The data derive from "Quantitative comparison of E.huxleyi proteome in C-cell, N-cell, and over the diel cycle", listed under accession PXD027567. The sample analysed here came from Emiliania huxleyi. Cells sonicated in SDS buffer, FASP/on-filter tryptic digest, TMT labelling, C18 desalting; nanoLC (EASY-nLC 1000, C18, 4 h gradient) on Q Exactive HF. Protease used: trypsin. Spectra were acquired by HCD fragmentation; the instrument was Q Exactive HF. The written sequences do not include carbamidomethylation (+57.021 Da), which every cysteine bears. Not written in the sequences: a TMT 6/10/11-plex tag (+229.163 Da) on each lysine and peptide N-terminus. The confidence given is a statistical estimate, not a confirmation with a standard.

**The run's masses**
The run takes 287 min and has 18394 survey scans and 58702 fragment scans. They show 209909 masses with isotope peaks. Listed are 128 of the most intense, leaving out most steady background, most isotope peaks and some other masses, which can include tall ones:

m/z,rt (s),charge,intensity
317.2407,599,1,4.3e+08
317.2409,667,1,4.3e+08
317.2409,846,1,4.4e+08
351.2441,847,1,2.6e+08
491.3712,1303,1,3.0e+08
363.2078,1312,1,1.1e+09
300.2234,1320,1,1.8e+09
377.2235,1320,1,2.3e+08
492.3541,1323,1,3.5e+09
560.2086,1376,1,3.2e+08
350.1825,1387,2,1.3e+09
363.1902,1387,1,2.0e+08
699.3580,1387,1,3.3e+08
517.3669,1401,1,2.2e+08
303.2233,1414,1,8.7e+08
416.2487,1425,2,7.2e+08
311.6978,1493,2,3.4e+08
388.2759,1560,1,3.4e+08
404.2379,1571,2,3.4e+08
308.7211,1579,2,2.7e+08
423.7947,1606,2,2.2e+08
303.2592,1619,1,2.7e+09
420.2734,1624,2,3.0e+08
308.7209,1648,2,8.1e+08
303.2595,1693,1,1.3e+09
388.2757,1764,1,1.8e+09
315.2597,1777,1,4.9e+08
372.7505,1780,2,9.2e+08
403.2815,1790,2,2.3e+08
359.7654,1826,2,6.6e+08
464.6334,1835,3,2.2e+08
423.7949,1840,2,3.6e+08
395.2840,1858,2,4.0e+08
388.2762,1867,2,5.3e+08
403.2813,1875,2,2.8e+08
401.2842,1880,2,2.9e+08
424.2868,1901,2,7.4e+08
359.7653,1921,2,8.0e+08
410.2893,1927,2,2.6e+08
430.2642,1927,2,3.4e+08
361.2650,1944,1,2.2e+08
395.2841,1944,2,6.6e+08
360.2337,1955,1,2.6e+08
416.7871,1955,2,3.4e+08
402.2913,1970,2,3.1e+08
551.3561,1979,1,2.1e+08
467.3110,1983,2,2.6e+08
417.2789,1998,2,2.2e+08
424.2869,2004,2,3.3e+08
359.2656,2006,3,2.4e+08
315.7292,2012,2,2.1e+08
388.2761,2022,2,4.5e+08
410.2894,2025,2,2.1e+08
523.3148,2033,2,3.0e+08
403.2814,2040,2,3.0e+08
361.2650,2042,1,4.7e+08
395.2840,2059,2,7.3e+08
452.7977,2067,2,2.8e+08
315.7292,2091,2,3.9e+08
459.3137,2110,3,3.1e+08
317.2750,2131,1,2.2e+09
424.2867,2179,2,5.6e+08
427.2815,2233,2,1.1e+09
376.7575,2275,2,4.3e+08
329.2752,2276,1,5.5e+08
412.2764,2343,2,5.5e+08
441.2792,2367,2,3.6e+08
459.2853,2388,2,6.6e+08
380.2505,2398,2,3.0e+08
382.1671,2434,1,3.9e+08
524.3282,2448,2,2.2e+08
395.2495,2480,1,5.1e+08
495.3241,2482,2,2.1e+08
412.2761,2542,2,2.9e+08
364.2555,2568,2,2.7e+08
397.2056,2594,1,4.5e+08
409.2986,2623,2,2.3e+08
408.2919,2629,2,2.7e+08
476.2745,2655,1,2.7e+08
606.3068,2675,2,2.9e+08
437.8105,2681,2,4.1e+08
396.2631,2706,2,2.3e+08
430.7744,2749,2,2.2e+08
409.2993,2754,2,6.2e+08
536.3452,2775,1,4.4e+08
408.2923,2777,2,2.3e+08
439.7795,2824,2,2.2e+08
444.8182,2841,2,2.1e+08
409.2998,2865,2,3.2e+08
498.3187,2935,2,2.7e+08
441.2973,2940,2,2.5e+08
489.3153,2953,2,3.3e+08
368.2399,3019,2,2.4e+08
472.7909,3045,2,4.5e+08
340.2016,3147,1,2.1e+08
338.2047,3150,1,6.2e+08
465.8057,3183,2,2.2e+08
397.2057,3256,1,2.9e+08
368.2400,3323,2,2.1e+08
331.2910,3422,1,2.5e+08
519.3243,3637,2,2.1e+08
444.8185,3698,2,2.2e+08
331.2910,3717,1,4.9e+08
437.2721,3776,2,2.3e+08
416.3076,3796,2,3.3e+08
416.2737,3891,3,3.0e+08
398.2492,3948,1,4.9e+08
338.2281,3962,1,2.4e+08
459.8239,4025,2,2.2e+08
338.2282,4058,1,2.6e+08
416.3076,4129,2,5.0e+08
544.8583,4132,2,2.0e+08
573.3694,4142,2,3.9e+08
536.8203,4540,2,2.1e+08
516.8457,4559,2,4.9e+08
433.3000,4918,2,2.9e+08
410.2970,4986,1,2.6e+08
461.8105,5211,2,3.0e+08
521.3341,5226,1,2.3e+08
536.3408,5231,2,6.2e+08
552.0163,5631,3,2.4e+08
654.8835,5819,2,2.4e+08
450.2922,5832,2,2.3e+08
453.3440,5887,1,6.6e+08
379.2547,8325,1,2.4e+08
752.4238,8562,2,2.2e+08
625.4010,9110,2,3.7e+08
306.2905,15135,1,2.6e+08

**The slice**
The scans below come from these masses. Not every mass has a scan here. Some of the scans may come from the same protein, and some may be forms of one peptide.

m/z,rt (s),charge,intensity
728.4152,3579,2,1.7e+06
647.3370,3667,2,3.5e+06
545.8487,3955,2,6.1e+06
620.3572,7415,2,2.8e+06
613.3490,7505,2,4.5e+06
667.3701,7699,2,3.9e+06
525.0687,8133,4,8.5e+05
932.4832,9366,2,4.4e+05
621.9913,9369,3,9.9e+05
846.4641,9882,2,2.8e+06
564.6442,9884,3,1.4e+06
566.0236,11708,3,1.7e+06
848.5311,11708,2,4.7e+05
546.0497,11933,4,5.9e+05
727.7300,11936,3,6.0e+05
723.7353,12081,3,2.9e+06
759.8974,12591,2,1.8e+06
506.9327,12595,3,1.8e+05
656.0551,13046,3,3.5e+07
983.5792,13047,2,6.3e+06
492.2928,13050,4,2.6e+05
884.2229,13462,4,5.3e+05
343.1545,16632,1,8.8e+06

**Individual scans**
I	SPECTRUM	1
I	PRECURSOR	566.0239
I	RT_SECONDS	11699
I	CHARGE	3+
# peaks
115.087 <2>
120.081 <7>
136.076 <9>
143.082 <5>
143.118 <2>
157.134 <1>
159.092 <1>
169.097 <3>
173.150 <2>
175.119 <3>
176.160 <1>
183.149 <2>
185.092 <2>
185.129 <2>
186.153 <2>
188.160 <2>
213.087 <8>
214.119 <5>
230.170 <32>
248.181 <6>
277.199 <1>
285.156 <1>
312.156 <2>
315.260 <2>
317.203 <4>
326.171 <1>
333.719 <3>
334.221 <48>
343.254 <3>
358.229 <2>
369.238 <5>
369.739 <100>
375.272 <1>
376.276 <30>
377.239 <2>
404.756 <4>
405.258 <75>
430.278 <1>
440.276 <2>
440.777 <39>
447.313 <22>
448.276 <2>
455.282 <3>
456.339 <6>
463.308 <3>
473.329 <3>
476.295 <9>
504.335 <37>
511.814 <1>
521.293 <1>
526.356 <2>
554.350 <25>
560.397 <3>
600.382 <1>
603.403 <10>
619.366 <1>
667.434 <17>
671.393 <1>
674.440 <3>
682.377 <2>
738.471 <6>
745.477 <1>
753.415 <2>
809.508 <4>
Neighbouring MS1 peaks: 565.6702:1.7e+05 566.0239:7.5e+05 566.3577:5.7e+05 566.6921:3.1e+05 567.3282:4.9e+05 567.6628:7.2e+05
Best hit: GPAVLAAAAAAVGAK 98%
From: RmlD-like substrate binding domain-containing protein (EHUX00137_LOCUS43050, A0A7S3TTI3)
Peaks accounted for:
214.119  internal AAA
230.170  tag ion
285.156  internal AAAA
376.276  y1
447.313  y2
455.282  b3
504.335  y3
526.356  a4
554.350  b4
603.403  y4
667.434  b5
674.440  y5
738.471  b6
745.477  y6
809.508  b7

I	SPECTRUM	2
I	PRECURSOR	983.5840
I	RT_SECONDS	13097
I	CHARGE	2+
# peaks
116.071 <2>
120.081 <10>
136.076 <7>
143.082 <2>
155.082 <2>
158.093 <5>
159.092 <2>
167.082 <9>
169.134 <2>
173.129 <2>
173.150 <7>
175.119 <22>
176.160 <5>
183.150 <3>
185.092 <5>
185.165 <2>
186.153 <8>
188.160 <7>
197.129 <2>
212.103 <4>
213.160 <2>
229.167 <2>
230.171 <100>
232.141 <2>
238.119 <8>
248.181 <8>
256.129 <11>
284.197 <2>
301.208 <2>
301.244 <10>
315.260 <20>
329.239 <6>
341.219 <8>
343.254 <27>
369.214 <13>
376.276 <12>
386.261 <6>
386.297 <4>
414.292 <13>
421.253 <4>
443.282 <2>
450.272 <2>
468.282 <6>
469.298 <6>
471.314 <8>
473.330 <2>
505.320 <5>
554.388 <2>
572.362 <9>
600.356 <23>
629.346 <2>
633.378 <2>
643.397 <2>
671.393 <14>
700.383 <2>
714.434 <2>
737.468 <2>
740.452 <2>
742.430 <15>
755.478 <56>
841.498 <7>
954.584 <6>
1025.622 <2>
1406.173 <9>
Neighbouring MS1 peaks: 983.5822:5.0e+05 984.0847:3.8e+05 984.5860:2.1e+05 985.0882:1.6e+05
Best hit: LAGEAAVLAADPSALVLR 99%
From: RmlD-like substrate binding domain-containing protein (EHUX00137_LOCUS43050, A0A7S3TTI3)
Peaks accounted for:
143.082  internal AA
158.093  y1-NH3
167.082  internal PS-H2O
175.119  y1
185.092  internal PS
185.165  internal VL-CO
213.160  internal VL
230.171  tag ion
238.119  internal PSA-H2O
256.129  internal PSA
284.197  internal AVL
315.260  a1
343.254  b1
369.214  internal PSAL
386.297  a2
414.292  b2
468.282  internal PSALV
471.314  b3
572.362  a4
600.356  b4
643.397  a5
671.393  b5
714.434  a6
737.468  y7-H2O
742.430  b6
755.478  y7
841.498  b7
954.584  b8
1025.622  b9

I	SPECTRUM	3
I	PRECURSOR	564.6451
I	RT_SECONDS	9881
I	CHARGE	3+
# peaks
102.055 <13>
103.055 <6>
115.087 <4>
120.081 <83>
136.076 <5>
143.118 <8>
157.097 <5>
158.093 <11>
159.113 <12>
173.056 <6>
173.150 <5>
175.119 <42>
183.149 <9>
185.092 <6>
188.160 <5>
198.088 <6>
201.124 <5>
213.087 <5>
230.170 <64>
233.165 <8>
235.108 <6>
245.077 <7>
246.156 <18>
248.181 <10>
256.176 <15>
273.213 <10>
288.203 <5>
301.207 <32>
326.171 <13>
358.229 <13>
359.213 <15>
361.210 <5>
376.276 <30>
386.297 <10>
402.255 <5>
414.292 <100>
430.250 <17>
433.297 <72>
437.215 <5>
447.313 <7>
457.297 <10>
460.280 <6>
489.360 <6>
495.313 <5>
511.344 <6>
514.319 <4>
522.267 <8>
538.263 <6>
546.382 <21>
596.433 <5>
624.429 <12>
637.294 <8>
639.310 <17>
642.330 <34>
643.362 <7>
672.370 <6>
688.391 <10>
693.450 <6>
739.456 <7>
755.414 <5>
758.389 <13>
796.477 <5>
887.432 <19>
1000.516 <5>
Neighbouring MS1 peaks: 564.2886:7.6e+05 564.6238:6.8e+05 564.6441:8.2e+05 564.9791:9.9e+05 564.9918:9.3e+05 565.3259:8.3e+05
Best hit: ALPIDGASVTTFDR 99%
From: RmlD-like substrate binding domain-containing protein (EHUX00137_LOCUS43050, A0A7S3TTI3)
Peaks accounted for:
120.081  immonium F
158.093  y1-NH3
175.119  y1
230.170  tag ion
273.213  a1
301.207  b1
326.171  internal PID
386.297  a2
414.292  b2
437.215  y3
511.344  b3
538.263  y4
596.433  a4
624.429  b4
639.310  y5
739.456  b5
796.477  b6
Apparently also in the isolation window: QVGEDELFLGK [z=3] - y1 376.276, y2 433.297, b2 457.297, b3 514.319, y3 546.382, b4 643.362, y4 693.450, b5 758.389, b6 887.432, b7 1000.516

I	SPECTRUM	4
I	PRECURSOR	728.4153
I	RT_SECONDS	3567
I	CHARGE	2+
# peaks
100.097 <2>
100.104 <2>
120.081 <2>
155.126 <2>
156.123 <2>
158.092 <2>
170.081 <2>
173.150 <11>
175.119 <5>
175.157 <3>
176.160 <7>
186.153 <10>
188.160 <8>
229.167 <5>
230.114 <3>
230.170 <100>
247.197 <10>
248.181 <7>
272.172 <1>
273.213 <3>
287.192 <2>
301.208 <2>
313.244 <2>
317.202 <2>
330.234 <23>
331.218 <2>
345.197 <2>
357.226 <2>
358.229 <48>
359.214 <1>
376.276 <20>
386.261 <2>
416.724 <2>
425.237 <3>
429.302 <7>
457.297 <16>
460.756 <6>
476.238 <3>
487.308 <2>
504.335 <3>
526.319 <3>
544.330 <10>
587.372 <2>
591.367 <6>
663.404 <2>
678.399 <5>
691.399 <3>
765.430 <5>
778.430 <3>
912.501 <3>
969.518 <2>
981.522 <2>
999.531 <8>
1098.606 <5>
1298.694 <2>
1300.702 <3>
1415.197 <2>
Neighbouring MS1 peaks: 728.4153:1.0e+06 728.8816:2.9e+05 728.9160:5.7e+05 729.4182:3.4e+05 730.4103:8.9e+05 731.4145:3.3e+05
Best hit: QVSFSSSQK 99%
From: RmlD-like substrate binding domain-containing protein (EHUX00137_LOCUS43050, A0A7S3TTI3)
Peaks accounted for:
120.081  immonium F
230.170  tag ion
330.234  a1
358.229  b1
376.276  y1
429.302  a2
457.297  b2
487.308  y2-NH3
504.335  y2
526.319  b3-H2O
544.330  b3
591.367  y3
663.404  a4
678.399  y4
691.399  b4
765.430  y5
778.430  b5
912.501  y6
981.522  y7-H2O
999.531  y7
1098.606  y8

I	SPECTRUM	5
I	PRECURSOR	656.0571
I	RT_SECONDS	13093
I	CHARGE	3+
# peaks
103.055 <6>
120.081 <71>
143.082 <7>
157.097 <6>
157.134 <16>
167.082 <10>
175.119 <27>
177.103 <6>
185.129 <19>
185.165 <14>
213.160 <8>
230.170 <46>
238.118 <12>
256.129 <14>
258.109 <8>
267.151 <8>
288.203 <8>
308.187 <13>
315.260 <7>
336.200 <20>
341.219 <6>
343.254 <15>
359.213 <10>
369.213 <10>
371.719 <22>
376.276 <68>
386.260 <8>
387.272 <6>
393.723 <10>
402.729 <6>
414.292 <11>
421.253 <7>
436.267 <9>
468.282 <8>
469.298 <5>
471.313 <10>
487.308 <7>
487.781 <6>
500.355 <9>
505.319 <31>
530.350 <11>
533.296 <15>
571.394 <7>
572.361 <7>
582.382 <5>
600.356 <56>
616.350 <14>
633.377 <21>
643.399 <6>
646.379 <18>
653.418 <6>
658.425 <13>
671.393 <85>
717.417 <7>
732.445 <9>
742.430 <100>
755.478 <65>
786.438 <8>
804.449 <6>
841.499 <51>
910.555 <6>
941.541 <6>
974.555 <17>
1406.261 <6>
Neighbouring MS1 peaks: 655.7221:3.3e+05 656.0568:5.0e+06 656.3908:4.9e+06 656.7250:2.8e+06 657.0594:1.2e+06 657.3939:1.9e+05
Same neutral mass as scan 2, at another charge and at about the same time. The peaks in common include scan 2's b2, b3, b4, b5, b6, b7, y1 and y7.
Best hit: LAGEAAVLAADPSALVLR 99%
From: RmlD-like substrate binding domain-containing protein (EHUX00137_LOCUS43050, A0A7S3TTI3)
Peaks accounted for:
143.082  internal AA
157.134  internal LA-CO
175.119  y1
185.129  internal LA
185.165  internal VL-CO
213.160  internal VL
230.170  tag ion
238.118  internal PSA-H2O
256.129  internal PSA
258.109  internal AGE
288.203  y2
315.260  a1
343.254  b1
369.213  internal PSAL
387.272  y3
414.292  b2
468.282  internal PSALV
471.313  b3
500.355  y4
571.394  y5
572.361  a4
600.356  b4
643.399  a5
658.425  y6
671.393  b5
742.430  b6
755.478  y7
841.499  b7
941.541  y9
Apparently also in the isolation window: VGM(+15.99)LASLGFLVQEK [z=3] - y1 376.276, b2 386.260, y2 505.319, b3 533.296, y3 633.377, b4 646.379, b5 717.417, y4 732.445, b6 804.449, b8 974.555

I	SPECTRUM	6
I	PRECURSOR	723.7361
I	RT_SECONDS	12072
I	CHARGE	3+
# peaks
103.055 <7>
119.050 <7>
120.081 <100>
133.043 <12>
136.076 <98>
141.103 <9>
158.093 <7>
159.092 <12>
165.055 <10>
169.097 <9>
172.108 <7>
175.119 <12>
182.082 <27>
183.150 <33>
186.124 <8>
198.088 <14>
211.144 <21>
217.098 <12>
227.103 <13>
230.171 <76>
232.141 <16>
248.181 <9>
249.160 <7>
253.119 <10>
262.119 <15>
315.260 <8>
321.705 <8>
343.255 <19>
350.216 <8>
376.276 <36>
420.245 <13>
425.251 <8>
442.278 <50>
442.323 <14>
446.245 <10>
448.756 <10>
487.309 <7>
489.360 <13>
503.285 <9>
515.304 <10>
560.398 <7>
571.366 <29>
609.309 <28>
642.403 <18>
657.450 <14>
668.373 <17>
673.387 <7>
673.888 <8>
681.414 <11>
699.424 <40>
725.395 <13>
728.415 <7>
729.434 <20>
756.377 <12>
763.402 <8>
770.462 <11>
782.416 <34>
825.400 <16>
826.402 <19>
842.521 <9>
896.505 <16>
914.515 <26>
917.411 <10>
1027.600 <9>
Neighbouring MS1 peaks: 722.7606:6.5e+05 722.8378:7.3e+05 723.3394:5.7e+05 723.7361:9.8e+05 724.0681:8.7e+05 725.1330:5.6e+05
Best hit: LVEAGASGLFNVGGPEPLGR 99%
From: RmlD-like substrate binding domain-containing protein (EHUX00137_LOCUS43050, A0A7S3TTI3)
Peaks accounted for:
120.081  immonium F
158.093  y1-NH3
175.119  y1
230.171  tag ion
232.141  y2
315.260  a1
343.255  b1
425.251  y4-NH3
442.278  y4
442.323  b2
571.366  b3
642.403  b4
668.373  y6
681.414  b5-H2O
699.424  b5
725.395  y7
770.462  b6
782.416  y8
896.505  b8-H2O
914.515  b8
1027.600  b9

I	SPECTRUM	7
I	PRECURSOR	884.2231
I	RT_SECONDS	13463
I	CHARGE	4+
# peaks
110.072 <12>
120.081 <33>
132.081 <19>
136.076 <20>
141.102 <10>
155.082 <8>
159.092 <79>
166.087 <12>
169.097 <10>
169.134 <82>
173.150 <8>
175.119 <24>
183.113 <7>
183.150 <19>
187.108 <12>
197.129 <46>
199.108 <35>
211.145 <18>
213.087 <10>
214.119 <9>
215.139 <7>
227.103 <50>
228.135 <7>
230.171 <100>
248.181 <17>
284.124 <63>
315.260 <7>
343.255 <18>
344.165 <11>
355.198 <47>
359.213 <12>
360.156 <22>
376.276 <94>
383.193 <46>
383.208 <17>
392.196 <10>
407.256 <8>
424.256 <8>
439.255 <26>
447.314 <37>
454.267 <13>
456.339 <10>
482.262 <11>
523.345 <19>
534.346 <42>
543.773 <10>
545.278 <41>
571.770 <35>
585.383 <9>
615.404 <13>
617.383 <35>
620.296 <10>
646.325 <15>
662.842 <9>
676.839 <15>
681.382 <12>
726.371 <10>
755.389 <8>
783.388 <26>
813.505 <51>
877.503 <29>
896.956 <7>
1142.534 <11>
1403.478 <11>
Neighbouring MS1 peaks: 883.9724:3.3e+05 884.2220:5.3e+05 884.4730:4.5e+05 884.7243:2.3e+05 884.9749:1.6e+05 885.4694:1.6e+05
Best hit: EADTHPFDPLVNVQWPVPEGVVPVM(+15.99)SAK picked at isotope +1 99%
From: RmlD-like substrate binding domain-containing protein (EHUX00137_LOCUS43050, A0A7S3TTI3)
Peaks accounted for:
110.072  immonium H
120.081  immonium F
159.092  immonium W
230.171  tag ion
284.124  internal PEG
344.165  internal PVM(+15.99)
359.213  b1
360.156  internal PFD
376.276  y1
383.193  b5-H2O++
383.208  internal WPV
392.196  b5++
407.256  y6-CH4SO++
424.256  internal PLVN
439.255  y6++
447.314  y2
482.262  internal PEGVV
534.346  y3
545.278  b3
571.770  b8++
617.383  y4-CH4SO
620.296  b9++
646.325  b4
676.839  b10++
681.382  y4
726.371  b11++
755.389  a5
783.388  b5
813.505  y6-CH4SO
877.503  y6
896.956  b14++
1142.534  b8

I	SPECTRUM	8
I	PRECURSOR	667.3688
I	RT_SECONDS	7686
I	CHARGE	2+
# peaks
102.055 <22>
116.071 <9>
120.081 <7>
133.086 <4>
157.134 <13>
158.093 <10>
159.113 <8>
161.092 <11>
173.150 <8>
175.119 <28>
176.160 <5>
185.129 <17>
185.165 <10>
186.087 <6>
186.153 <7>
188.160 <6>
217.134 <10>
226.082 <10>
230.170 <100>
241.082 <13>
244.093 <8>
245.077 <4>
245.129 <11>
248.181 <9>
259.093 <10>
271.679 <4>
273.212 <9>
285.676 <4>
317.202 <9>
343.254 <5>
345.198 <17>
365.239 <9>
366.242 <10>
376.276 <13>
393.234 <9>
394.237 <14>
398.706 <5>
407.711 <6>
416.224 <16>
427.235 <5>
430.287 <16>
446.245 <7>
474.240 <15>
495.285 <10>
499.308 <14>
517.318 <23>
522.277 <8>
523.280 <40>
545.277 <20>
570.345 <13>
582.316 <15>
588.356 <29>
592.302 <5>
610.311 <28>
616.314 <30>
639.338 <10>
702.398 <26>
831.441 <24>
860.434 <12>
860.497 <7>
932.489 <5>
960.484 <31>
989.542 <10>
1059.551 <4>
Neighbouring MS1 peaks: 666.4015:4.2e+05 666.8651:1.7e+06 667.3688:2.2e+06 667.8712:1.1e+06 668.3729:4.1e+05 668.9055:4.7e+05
Best hit: DEAAPFLSVR 99%
From: RmlD-like substrate binding domain-containing protein (EHUX00137_LOCUS43050, A0A7S3TTI3)
Peaks accounted for:
102.055  immonium E
120.081  immonium F
158.093  y1-NH3
175.119  y1
230.170  tag ion
317.202  a1
345.198  b1
446.245  a2
474.240  b2
545.277  b3
616.314  b4
860.434  b6
860.497  y8
989.542  y9

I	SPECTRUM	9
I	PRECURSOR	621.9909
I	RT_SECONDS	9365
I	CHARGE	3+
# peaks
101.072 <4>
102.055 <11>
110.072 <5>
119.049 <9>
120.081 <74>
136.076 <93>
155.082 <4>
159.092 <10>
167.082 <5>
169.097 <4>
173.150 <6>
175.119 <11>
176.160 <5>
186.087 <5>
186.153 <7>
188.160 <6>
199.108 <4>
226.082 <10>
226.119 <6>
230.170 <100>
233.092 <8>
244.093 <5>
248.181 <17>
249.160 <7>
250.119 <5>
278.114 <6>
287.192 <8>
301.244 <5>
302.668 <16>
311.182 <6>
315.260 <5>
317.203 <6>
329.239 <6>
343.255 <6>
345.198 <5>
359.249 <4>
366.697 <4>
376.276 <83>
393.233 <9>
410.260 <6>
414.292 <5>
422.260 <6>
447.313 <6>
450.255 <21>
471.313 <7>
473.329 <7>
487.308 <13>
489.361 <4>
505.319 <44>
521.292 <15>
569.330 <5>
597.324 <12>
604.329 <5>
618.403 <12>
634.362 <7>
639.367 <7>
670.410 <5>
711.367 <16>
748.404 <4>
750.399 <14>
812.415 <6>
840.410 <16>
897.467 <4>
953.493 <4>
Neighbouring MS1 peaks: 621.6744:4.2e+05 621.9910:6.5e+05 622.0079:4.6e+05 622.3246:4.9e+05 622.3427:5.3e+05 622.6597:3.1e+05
Best hit: GYFNELYNEEK 99%
From: RmlD-like substrate binding domain-containing protein (EHUX00137_LOCUS43050, A0A7S3TTI3)
Peaks accounted for:
102.055  immonium E
120.081  immonium F
136.076  immonium Y
226.082  internal NE-H2O
230.170  tag ion
244.093  internal NE
250.119  internal YN-CO
278.114  internal YN
287.192  b1
359.249  y1-NH3
376.276  y1
422.260  a2
450.255  b2
487.308  y2-H2O
505.319  y2
569.330  a3
597.324  b3
634.362  y3
711.367  b4
748.404  y4
812.415  a5
840.410  b5
953.493  b6

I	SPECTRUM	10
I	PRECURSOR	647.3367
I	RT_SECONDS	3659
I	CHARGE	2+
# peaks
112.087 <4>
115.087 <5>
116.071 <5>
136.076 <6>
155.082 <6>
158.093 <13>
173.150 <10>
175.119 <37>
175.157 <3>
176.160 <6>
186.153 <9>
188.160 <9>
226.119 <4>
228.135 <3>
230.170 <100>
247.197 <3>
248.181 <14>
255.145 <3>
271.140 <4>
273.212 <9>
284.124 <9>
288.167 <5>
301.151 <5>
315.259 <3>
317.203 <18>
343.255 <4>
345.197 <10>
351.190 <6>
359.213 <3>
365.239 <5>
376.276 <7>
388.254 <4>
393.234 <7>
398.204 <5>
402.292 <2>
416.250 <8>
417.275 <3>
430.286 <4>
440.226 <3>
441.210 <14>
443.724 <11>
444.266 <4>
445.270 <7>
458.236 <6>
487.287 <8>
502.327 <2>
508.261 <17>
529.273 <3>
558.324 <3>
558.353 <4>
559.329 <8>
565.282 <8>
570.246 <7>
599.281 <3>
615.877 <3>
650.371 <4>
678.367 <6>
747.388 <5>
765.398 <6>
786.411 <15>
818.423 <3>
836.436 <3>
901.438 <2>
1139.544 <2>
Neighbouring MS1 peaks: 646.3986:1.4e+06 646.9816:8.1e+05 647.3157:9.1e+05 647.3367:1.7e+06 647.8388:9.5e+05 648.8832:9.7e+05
Best hit: YDGLSAPGER 99%
From: RmlD-like substrate binding domain-containing protein (EHUX00137_LOCUS43050, A0A7S3TTI3)
Peaks accounted for:
112.087  immonium R-NH3
136.076  immonium Y
158.093  y1-NH3
175.119  y1
226.119  internal APG
230.170  tag ion
284.124  internal PGE
365.239  a1
393.234  b1
440.226  y4-H2O
441.210  y4-NH3
458.236  y4
508.261  b2
529.273  y5
565.282  b3
599.281  y6-NH3
650.371  a4
678.367  b4
747.388  b5-H2O
765.398  b5
786.411  y8
818.423  b6-H2O
836.436  b6
901.438  y9

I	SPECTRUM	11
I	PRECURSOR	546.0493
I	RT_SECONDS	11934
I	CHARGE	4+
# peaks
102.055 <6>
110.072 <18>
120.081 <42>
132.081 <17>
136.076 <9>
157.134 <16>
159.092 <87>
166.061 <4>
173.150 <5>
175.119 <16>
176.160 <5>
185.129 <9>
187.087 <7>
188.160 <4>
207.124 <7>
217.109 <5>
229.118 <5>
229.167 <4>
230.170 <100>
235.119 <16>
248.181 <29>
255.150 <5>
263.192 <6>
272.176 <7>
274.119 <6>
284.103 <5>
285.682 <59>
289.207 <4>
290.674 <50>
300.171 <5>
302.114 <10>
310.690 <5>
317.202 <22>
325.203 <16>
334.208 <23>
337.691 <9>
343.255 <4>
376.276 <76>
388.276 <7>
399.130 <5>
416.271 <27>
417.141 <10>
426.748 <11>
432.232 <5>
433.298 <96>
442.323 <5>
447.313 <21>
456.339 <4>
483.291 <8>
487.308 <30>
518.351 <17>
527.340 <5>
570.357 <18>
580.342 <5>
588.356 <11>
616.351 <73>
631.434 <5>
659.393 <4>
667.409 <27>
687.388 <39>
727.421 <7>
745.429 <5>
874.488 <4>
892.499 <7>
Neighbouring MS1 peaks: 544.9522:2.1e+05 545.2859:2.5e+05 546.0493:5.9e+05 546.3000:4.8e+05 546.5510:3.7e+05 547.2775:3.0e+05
Best hit: SVAEAIDDWLANPHGK 99%
From: RmlD-like substrate binding domain-containing protein (EHUX00137_LOCUS43050, A0A7S3TTI3)
Peaks accounted for:
102.055  immonium E
110.072  immonium H
157.134  internal AI-CO
159.092  immonium W
185.129  internal AI
207.124  internal PH-CO
229.118  internal ID
230.170  tag ion
235.119  internal PH
272.176  internal WL-CO
274.119  internal DW-CO
285.682  y3++
289.207  a1
300.171  internal WL
302.114  internal DW
317.202  b1
334.208  y4++
376.276  y1
388.276  a2
416.271  b2
417.141  internal DDW
426.748  y6++
433.298  y2
483.291  y7++
487.308  b3
570.357  y3
588.356  a4
616.351  b4
659.393  a5
667.409  y4
687.388  b5

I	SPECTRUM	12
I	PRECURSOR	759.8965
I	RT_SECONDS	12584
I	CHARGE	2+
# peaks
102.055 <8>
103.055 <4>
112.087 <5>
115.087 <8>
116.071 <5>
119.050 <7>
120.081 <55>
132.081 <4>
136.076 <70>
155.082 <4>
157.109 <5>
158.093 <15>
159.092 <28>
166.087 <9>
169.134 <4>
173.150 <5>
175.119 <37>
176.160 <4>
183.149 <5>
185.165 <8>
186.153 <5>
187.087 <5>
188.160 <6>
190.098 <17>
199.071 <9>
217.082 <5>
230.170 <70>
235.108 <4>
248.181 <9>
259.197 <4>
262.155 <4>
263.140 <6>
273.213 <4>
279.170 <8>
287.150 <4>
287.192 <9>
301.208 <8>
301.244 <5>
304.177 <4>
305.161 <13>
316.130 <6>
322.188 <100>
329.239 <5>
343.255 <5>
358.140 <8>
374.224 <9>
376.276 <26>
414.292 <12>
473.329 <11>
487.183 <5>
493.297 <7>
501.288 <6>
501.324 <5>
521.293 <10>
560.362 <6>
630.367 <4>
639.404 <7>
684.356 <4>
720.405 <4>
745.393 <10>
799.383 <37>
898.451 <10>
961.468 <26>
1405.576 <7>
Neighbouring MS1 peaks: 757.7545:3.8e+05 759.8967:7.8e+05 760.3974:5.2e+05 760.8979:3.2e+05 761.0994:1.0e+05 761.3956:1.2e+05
Best hit: GSFYDVIADFR 95%
From: RmlD-like substrate binding domain-containing protein (EHUX00137_LOCUS43050, A0A7S3TTI3)
Peaks accounted for:
112.087  immonium R-NH3
120.081  immonium F
136.076  immonium Y
157.109  y1-H2O
158.093  y1-NH3
175.119  y1
230.170  tag ion
235.108  internal SF
259.197  a1
287.192  b1
304.177  y2-H2O
305.161  y2-NH3
322.188  y2
374.224  b2
493.297  a3
521.293  b3
684.356  b4
720.405  y6
799.383  b5
898.451  b6

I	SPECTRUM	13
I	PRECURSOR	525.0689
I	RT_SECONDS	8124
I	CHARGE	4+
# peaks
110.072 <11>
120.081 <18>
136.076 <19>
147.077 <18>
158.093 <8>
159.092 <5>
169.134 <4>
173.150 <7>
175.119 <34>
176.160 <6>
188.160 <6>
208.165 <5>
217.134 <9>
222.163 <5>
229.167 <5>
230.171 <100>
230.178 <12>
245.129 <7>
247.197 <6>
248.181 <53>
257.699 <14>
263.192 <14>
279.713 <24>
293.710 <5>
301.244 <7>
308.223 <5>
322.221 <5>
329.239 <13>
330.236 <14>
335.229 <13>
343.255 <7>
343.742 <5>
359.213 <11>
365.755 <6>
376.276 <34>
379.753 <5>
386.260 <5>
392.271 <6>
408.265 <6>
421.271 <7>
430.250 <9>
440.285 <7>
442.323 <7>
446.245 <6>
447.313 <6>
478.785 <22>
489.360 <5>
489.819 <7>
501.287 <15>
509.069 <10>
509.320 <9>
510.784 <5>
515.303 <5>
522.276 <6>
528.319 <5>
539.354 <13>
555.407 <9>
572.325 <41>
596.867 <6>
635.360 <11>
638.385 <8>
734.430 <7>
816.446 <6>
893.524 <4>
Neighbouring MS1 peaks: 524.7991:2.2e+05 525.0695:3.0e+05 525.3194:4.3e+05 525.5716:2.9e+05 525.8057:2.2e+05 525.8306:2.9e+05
Best hit: unidentified

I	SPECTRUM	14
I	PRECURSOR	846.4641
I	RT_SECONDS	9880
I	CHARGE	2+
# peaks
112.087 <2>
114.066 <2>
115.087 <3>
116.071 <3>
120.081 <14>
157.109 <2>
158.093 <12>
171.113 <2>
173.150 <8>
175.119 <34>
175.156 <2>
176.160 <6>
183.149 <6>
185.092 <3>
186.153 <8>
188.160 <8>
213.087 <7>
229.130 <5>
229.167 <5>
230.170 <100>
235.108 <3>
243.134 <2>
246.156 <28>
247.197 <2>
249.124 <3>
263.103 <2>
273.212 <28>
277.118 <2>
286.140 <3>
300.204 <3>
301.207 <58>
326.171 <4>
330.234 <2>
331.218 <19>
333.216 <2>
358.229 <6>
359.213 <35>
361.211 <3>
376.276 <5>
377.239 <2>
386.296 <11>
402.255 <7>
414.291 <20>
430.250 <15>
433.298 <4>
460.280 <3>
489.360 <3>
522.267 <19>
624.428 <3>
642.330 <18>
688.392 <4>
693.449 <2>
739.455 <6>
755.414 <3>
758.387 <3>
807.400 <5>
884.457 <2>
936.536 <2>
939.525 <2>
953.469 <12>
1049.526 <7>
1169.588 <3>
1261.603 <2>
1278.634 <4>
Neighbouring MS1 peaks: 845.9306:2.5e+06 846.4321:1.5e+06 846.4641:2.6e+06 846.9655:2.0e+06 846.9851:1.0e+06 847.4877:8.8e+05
Same neutral mass as scan 3, in a different charge state and at about the same time. The peaks in common include that scan's b1, b2, b4, b5 and y1.
Best hit: ALPIDGASVTTFDR 90%
From: RmlD-like substrate binding domain-containing protein (EHUX00137_LOCUS43050, A0A7S3TTI3)
Peaks accounted for:
112.087  immonium R-NH3
120.081  immonium F
157.109  y1-H2O
158.093  y1-NH3
175.119  y1
230.170  tag ion
273.212  a1
286.140  internal IDG
301.207  b1
326.171  internal PID
386.296  a2
414.291  b2
624.428  b4
739.455  b5
807.400  y7-H2O
936.536  b8-H2O
953.469  y9
1261.603  y12-NH3
1278.634  y12
Apparently also in the isolation window: EAPDLEGLDFEAR [z=2] - y2 246.156, b2 430.250, y4 522.267, b4 642.330, b5 755.414, b6 884.457, y9 1049.526, b9 1169.588

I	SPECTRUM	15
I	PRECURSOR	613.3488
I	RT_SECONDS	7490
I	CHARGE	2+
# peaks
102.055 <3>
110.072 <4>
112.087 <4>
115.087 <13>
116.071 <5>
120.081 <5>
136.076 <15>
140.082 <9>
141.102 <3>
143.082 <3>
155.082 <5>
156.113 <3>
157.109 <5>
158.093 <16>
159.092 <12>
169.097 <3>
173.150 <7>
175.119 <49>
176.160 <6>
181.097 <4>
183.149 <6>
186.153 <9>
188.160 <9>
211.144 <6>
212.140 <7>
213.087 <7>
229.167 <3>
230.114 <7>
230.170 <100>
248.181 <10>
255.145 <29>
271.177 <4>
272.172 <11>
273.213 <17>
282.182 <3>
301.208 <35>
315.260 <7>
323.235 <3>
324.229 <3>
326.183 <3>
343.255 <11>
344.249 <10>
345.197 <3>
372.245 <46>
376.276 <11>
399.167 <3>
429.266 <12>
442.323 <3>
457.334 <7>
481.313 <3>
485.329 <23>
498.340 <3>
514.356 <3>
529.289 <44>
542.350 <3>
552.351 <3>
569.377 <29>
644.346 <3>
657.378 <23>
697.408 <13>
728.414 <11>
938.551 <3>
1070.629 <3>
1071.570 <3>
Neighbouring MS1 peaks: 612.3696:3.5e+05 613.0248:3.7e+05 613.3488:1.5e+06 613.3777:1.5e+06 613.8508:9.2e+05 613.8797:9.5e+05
Best hit: AAIPDWAPR 80%
From: RmlD-like substrate binding domain-containing protein (EHUX00137_LOCUS43050, A0A7S3TTI3), if the peptide is right
Peaks accounted for:
112.087  immonium R-NH3
141.102  internal AP-CO
157.109  y1-H2O
158.093  y1-NH3
159.092  immonium W
169.097  internal AP
175.119  y1
183.149  internal IP-CO
211.144  internal IP
213.087  internal PD
230.170  tag ion
255.145  y2-NH3
272.172  y2
273.213  a1
282.182  internal AIP
301.208  b1
326.183  y3-NH3
344.249  a2
372.245  b2
399.167  internal PDW
457.334  a3
485.329  b3
529.289  y4
697.408  b5

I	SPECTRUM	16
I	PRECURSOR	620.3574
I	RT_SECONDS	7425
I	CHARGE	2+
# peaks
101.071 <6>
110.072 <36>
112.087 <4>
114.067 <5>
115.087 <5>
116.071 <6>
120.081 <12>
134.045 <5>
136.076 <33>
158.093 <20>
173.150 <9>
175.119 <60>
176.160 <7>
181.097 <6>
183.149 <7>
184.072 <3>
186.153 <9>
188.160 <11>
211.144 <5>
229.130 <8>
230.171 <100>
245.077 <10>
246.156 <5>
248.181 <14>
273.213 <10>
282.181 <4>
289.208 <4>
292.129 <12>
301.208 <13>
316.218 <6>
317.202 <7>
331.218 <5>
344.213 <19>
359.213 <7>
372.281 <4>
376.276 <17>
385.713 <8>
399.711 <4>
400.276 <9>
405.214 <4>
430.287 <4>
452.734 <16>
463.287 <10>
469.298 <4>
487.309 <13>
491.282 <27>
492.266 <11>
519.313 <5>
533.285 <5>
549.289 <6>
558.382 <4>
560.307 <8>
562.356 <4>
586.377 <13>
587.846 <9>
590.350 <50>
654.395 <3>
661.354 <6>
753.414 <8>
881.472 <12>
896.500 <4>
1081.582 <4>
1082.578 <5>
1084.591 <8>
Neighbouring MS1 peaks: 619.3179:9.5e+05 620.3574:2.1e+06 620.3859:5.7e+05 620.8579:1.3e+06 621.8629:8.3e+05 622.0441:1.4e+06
Best hit: NFVYQLAR 99%
From: RmlD-like substrate binding domain-containing protein (EHUX00137_LOCUS43050, A0A7S3TTI3)
Peaks accounted for:
101.071  immonium Q
112.087  immonium R-NH3
120.081  immonium F
136.076  immonium Y
158.093  y1-NH3
175.119  y1
229.130  y2-NH3
230.171  tag ion
246.156  y2
316.218  a1
344.213  b1
405.214  internal YQL
463.287  a2
491.282  b2
562.356  a3
590.350  b3
753.414  b4
881.472  b5
896.500  y7

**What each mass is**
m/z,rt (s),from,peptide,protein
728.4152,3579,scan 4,QVSFSSSQK,RmlD-like substrate binding domain-containing protein (A0A7S3TTI3)
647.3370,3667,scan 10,YDGLSAPGER,RmlD-like substrate binding domain-containing protein (A0A7S3TTI3)
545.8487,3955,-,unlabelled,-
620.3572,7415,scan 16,NFVYQLAR,RmlD-like substrate binding domain-containing protein (A0A7S3TTI3)
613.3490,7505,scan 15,AAIPDWAPR (uncertain),"RmlD-like substrate binding domain-containing protein (A0A7S3TTI3), if the peptide is right"
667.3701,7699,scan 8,DEAAPFLSVR,RmlD-like substrate binding domain-containing protein (A0A7S3TTI3)
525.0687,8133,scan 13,unlabelled,-
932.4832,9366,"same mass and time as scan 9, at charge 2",GYFNELYNEEK,RmlD-like substrate binding domain-containing protein (A0A7S3TTI3)
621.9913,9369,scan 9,GYFNELYNEEK,RmlD-like substrate binding domain-containing protein (A0A7S3TTI3)
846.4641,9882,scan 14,ALPIDGASVTTFDR,RmlD-like substrate binding domain-containing protein (A0A7S3TTI3)
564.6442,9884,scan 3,ALPIDGASVTTFDR,RmlD-like substrate binding domain-containing protein (A0A7S3TTI3)
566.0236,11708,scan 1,GPAVLAAAAAAVGAK,RmlD-like substrate binding domain-containing protein (A0A7S3TTI3)
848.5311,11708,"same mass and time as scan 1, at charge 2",GPAVLAAAAAAVGAK,RmlD-like substrate binding domain-containing protein (A0A7S3TTI3)
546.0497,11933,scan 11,SVAEAIDDWLANPHGK,RmlD-like substrate binding domain-containing protein (A0A7S3TTI3)
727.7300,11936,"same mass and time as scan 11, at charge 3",SVAEAIDDWLANPHGK,RmlD-like substrate binding domain-containing protein (A0A7S3TTI3)
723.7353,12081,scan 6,LVEAGASGLFNVGGPEPLGR,RmlD-like substrate binding domain-containing protein (A0A7S3TTI3)
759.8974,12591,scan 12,GSFYDVIADFR,RmlD-like substrate binding domain-containing protein (A0A7S3TTI3)
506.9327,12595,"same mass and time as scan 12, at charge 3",GSFYDVIADFR,RmlD-like substrate binding domain-containing protein (A0A7S3TTI3)
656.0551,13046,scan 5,LAGEAAVLAADPSALVLR,RmlD-like substrate binding domain-containing protein (A0A7S3TTI3)
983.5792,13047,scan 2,LAGEAAVLAADPSALVLR,RmlD-like substrate binding domain-containing protein (A0A7S3TTI3)
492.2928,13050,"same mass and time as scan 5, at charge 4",LAGEAAVLAADPSALVLR,RmlD-like substrate binding domain-containing protein (A0A7S3TTI3)
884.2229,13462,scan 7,EADTHPFDPLVNVQWPVPEGVVPVM(+15.99)SAK picked at isotope +1,RmlD-like substrate binding domain-containing protein (A0A7S3TTI3)
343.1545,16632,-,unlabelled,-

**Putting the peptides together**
- Scans 1, 2, 3, 4, 5, 6, 7, 8, 9, 10, 11, 12, 14 and 16: 12 peptides of RmlD-like substrate binding domain-containing protein (EHUX00137_LOCUS43050, A0A7S3TTI3). These scans cover residues 33-46, 52-72, 75-83, 103-113, 167-204, 304-318, 371-388, 401-408, 439-458 and 516-531 of its 535 residues. Scan 15 may belong here too.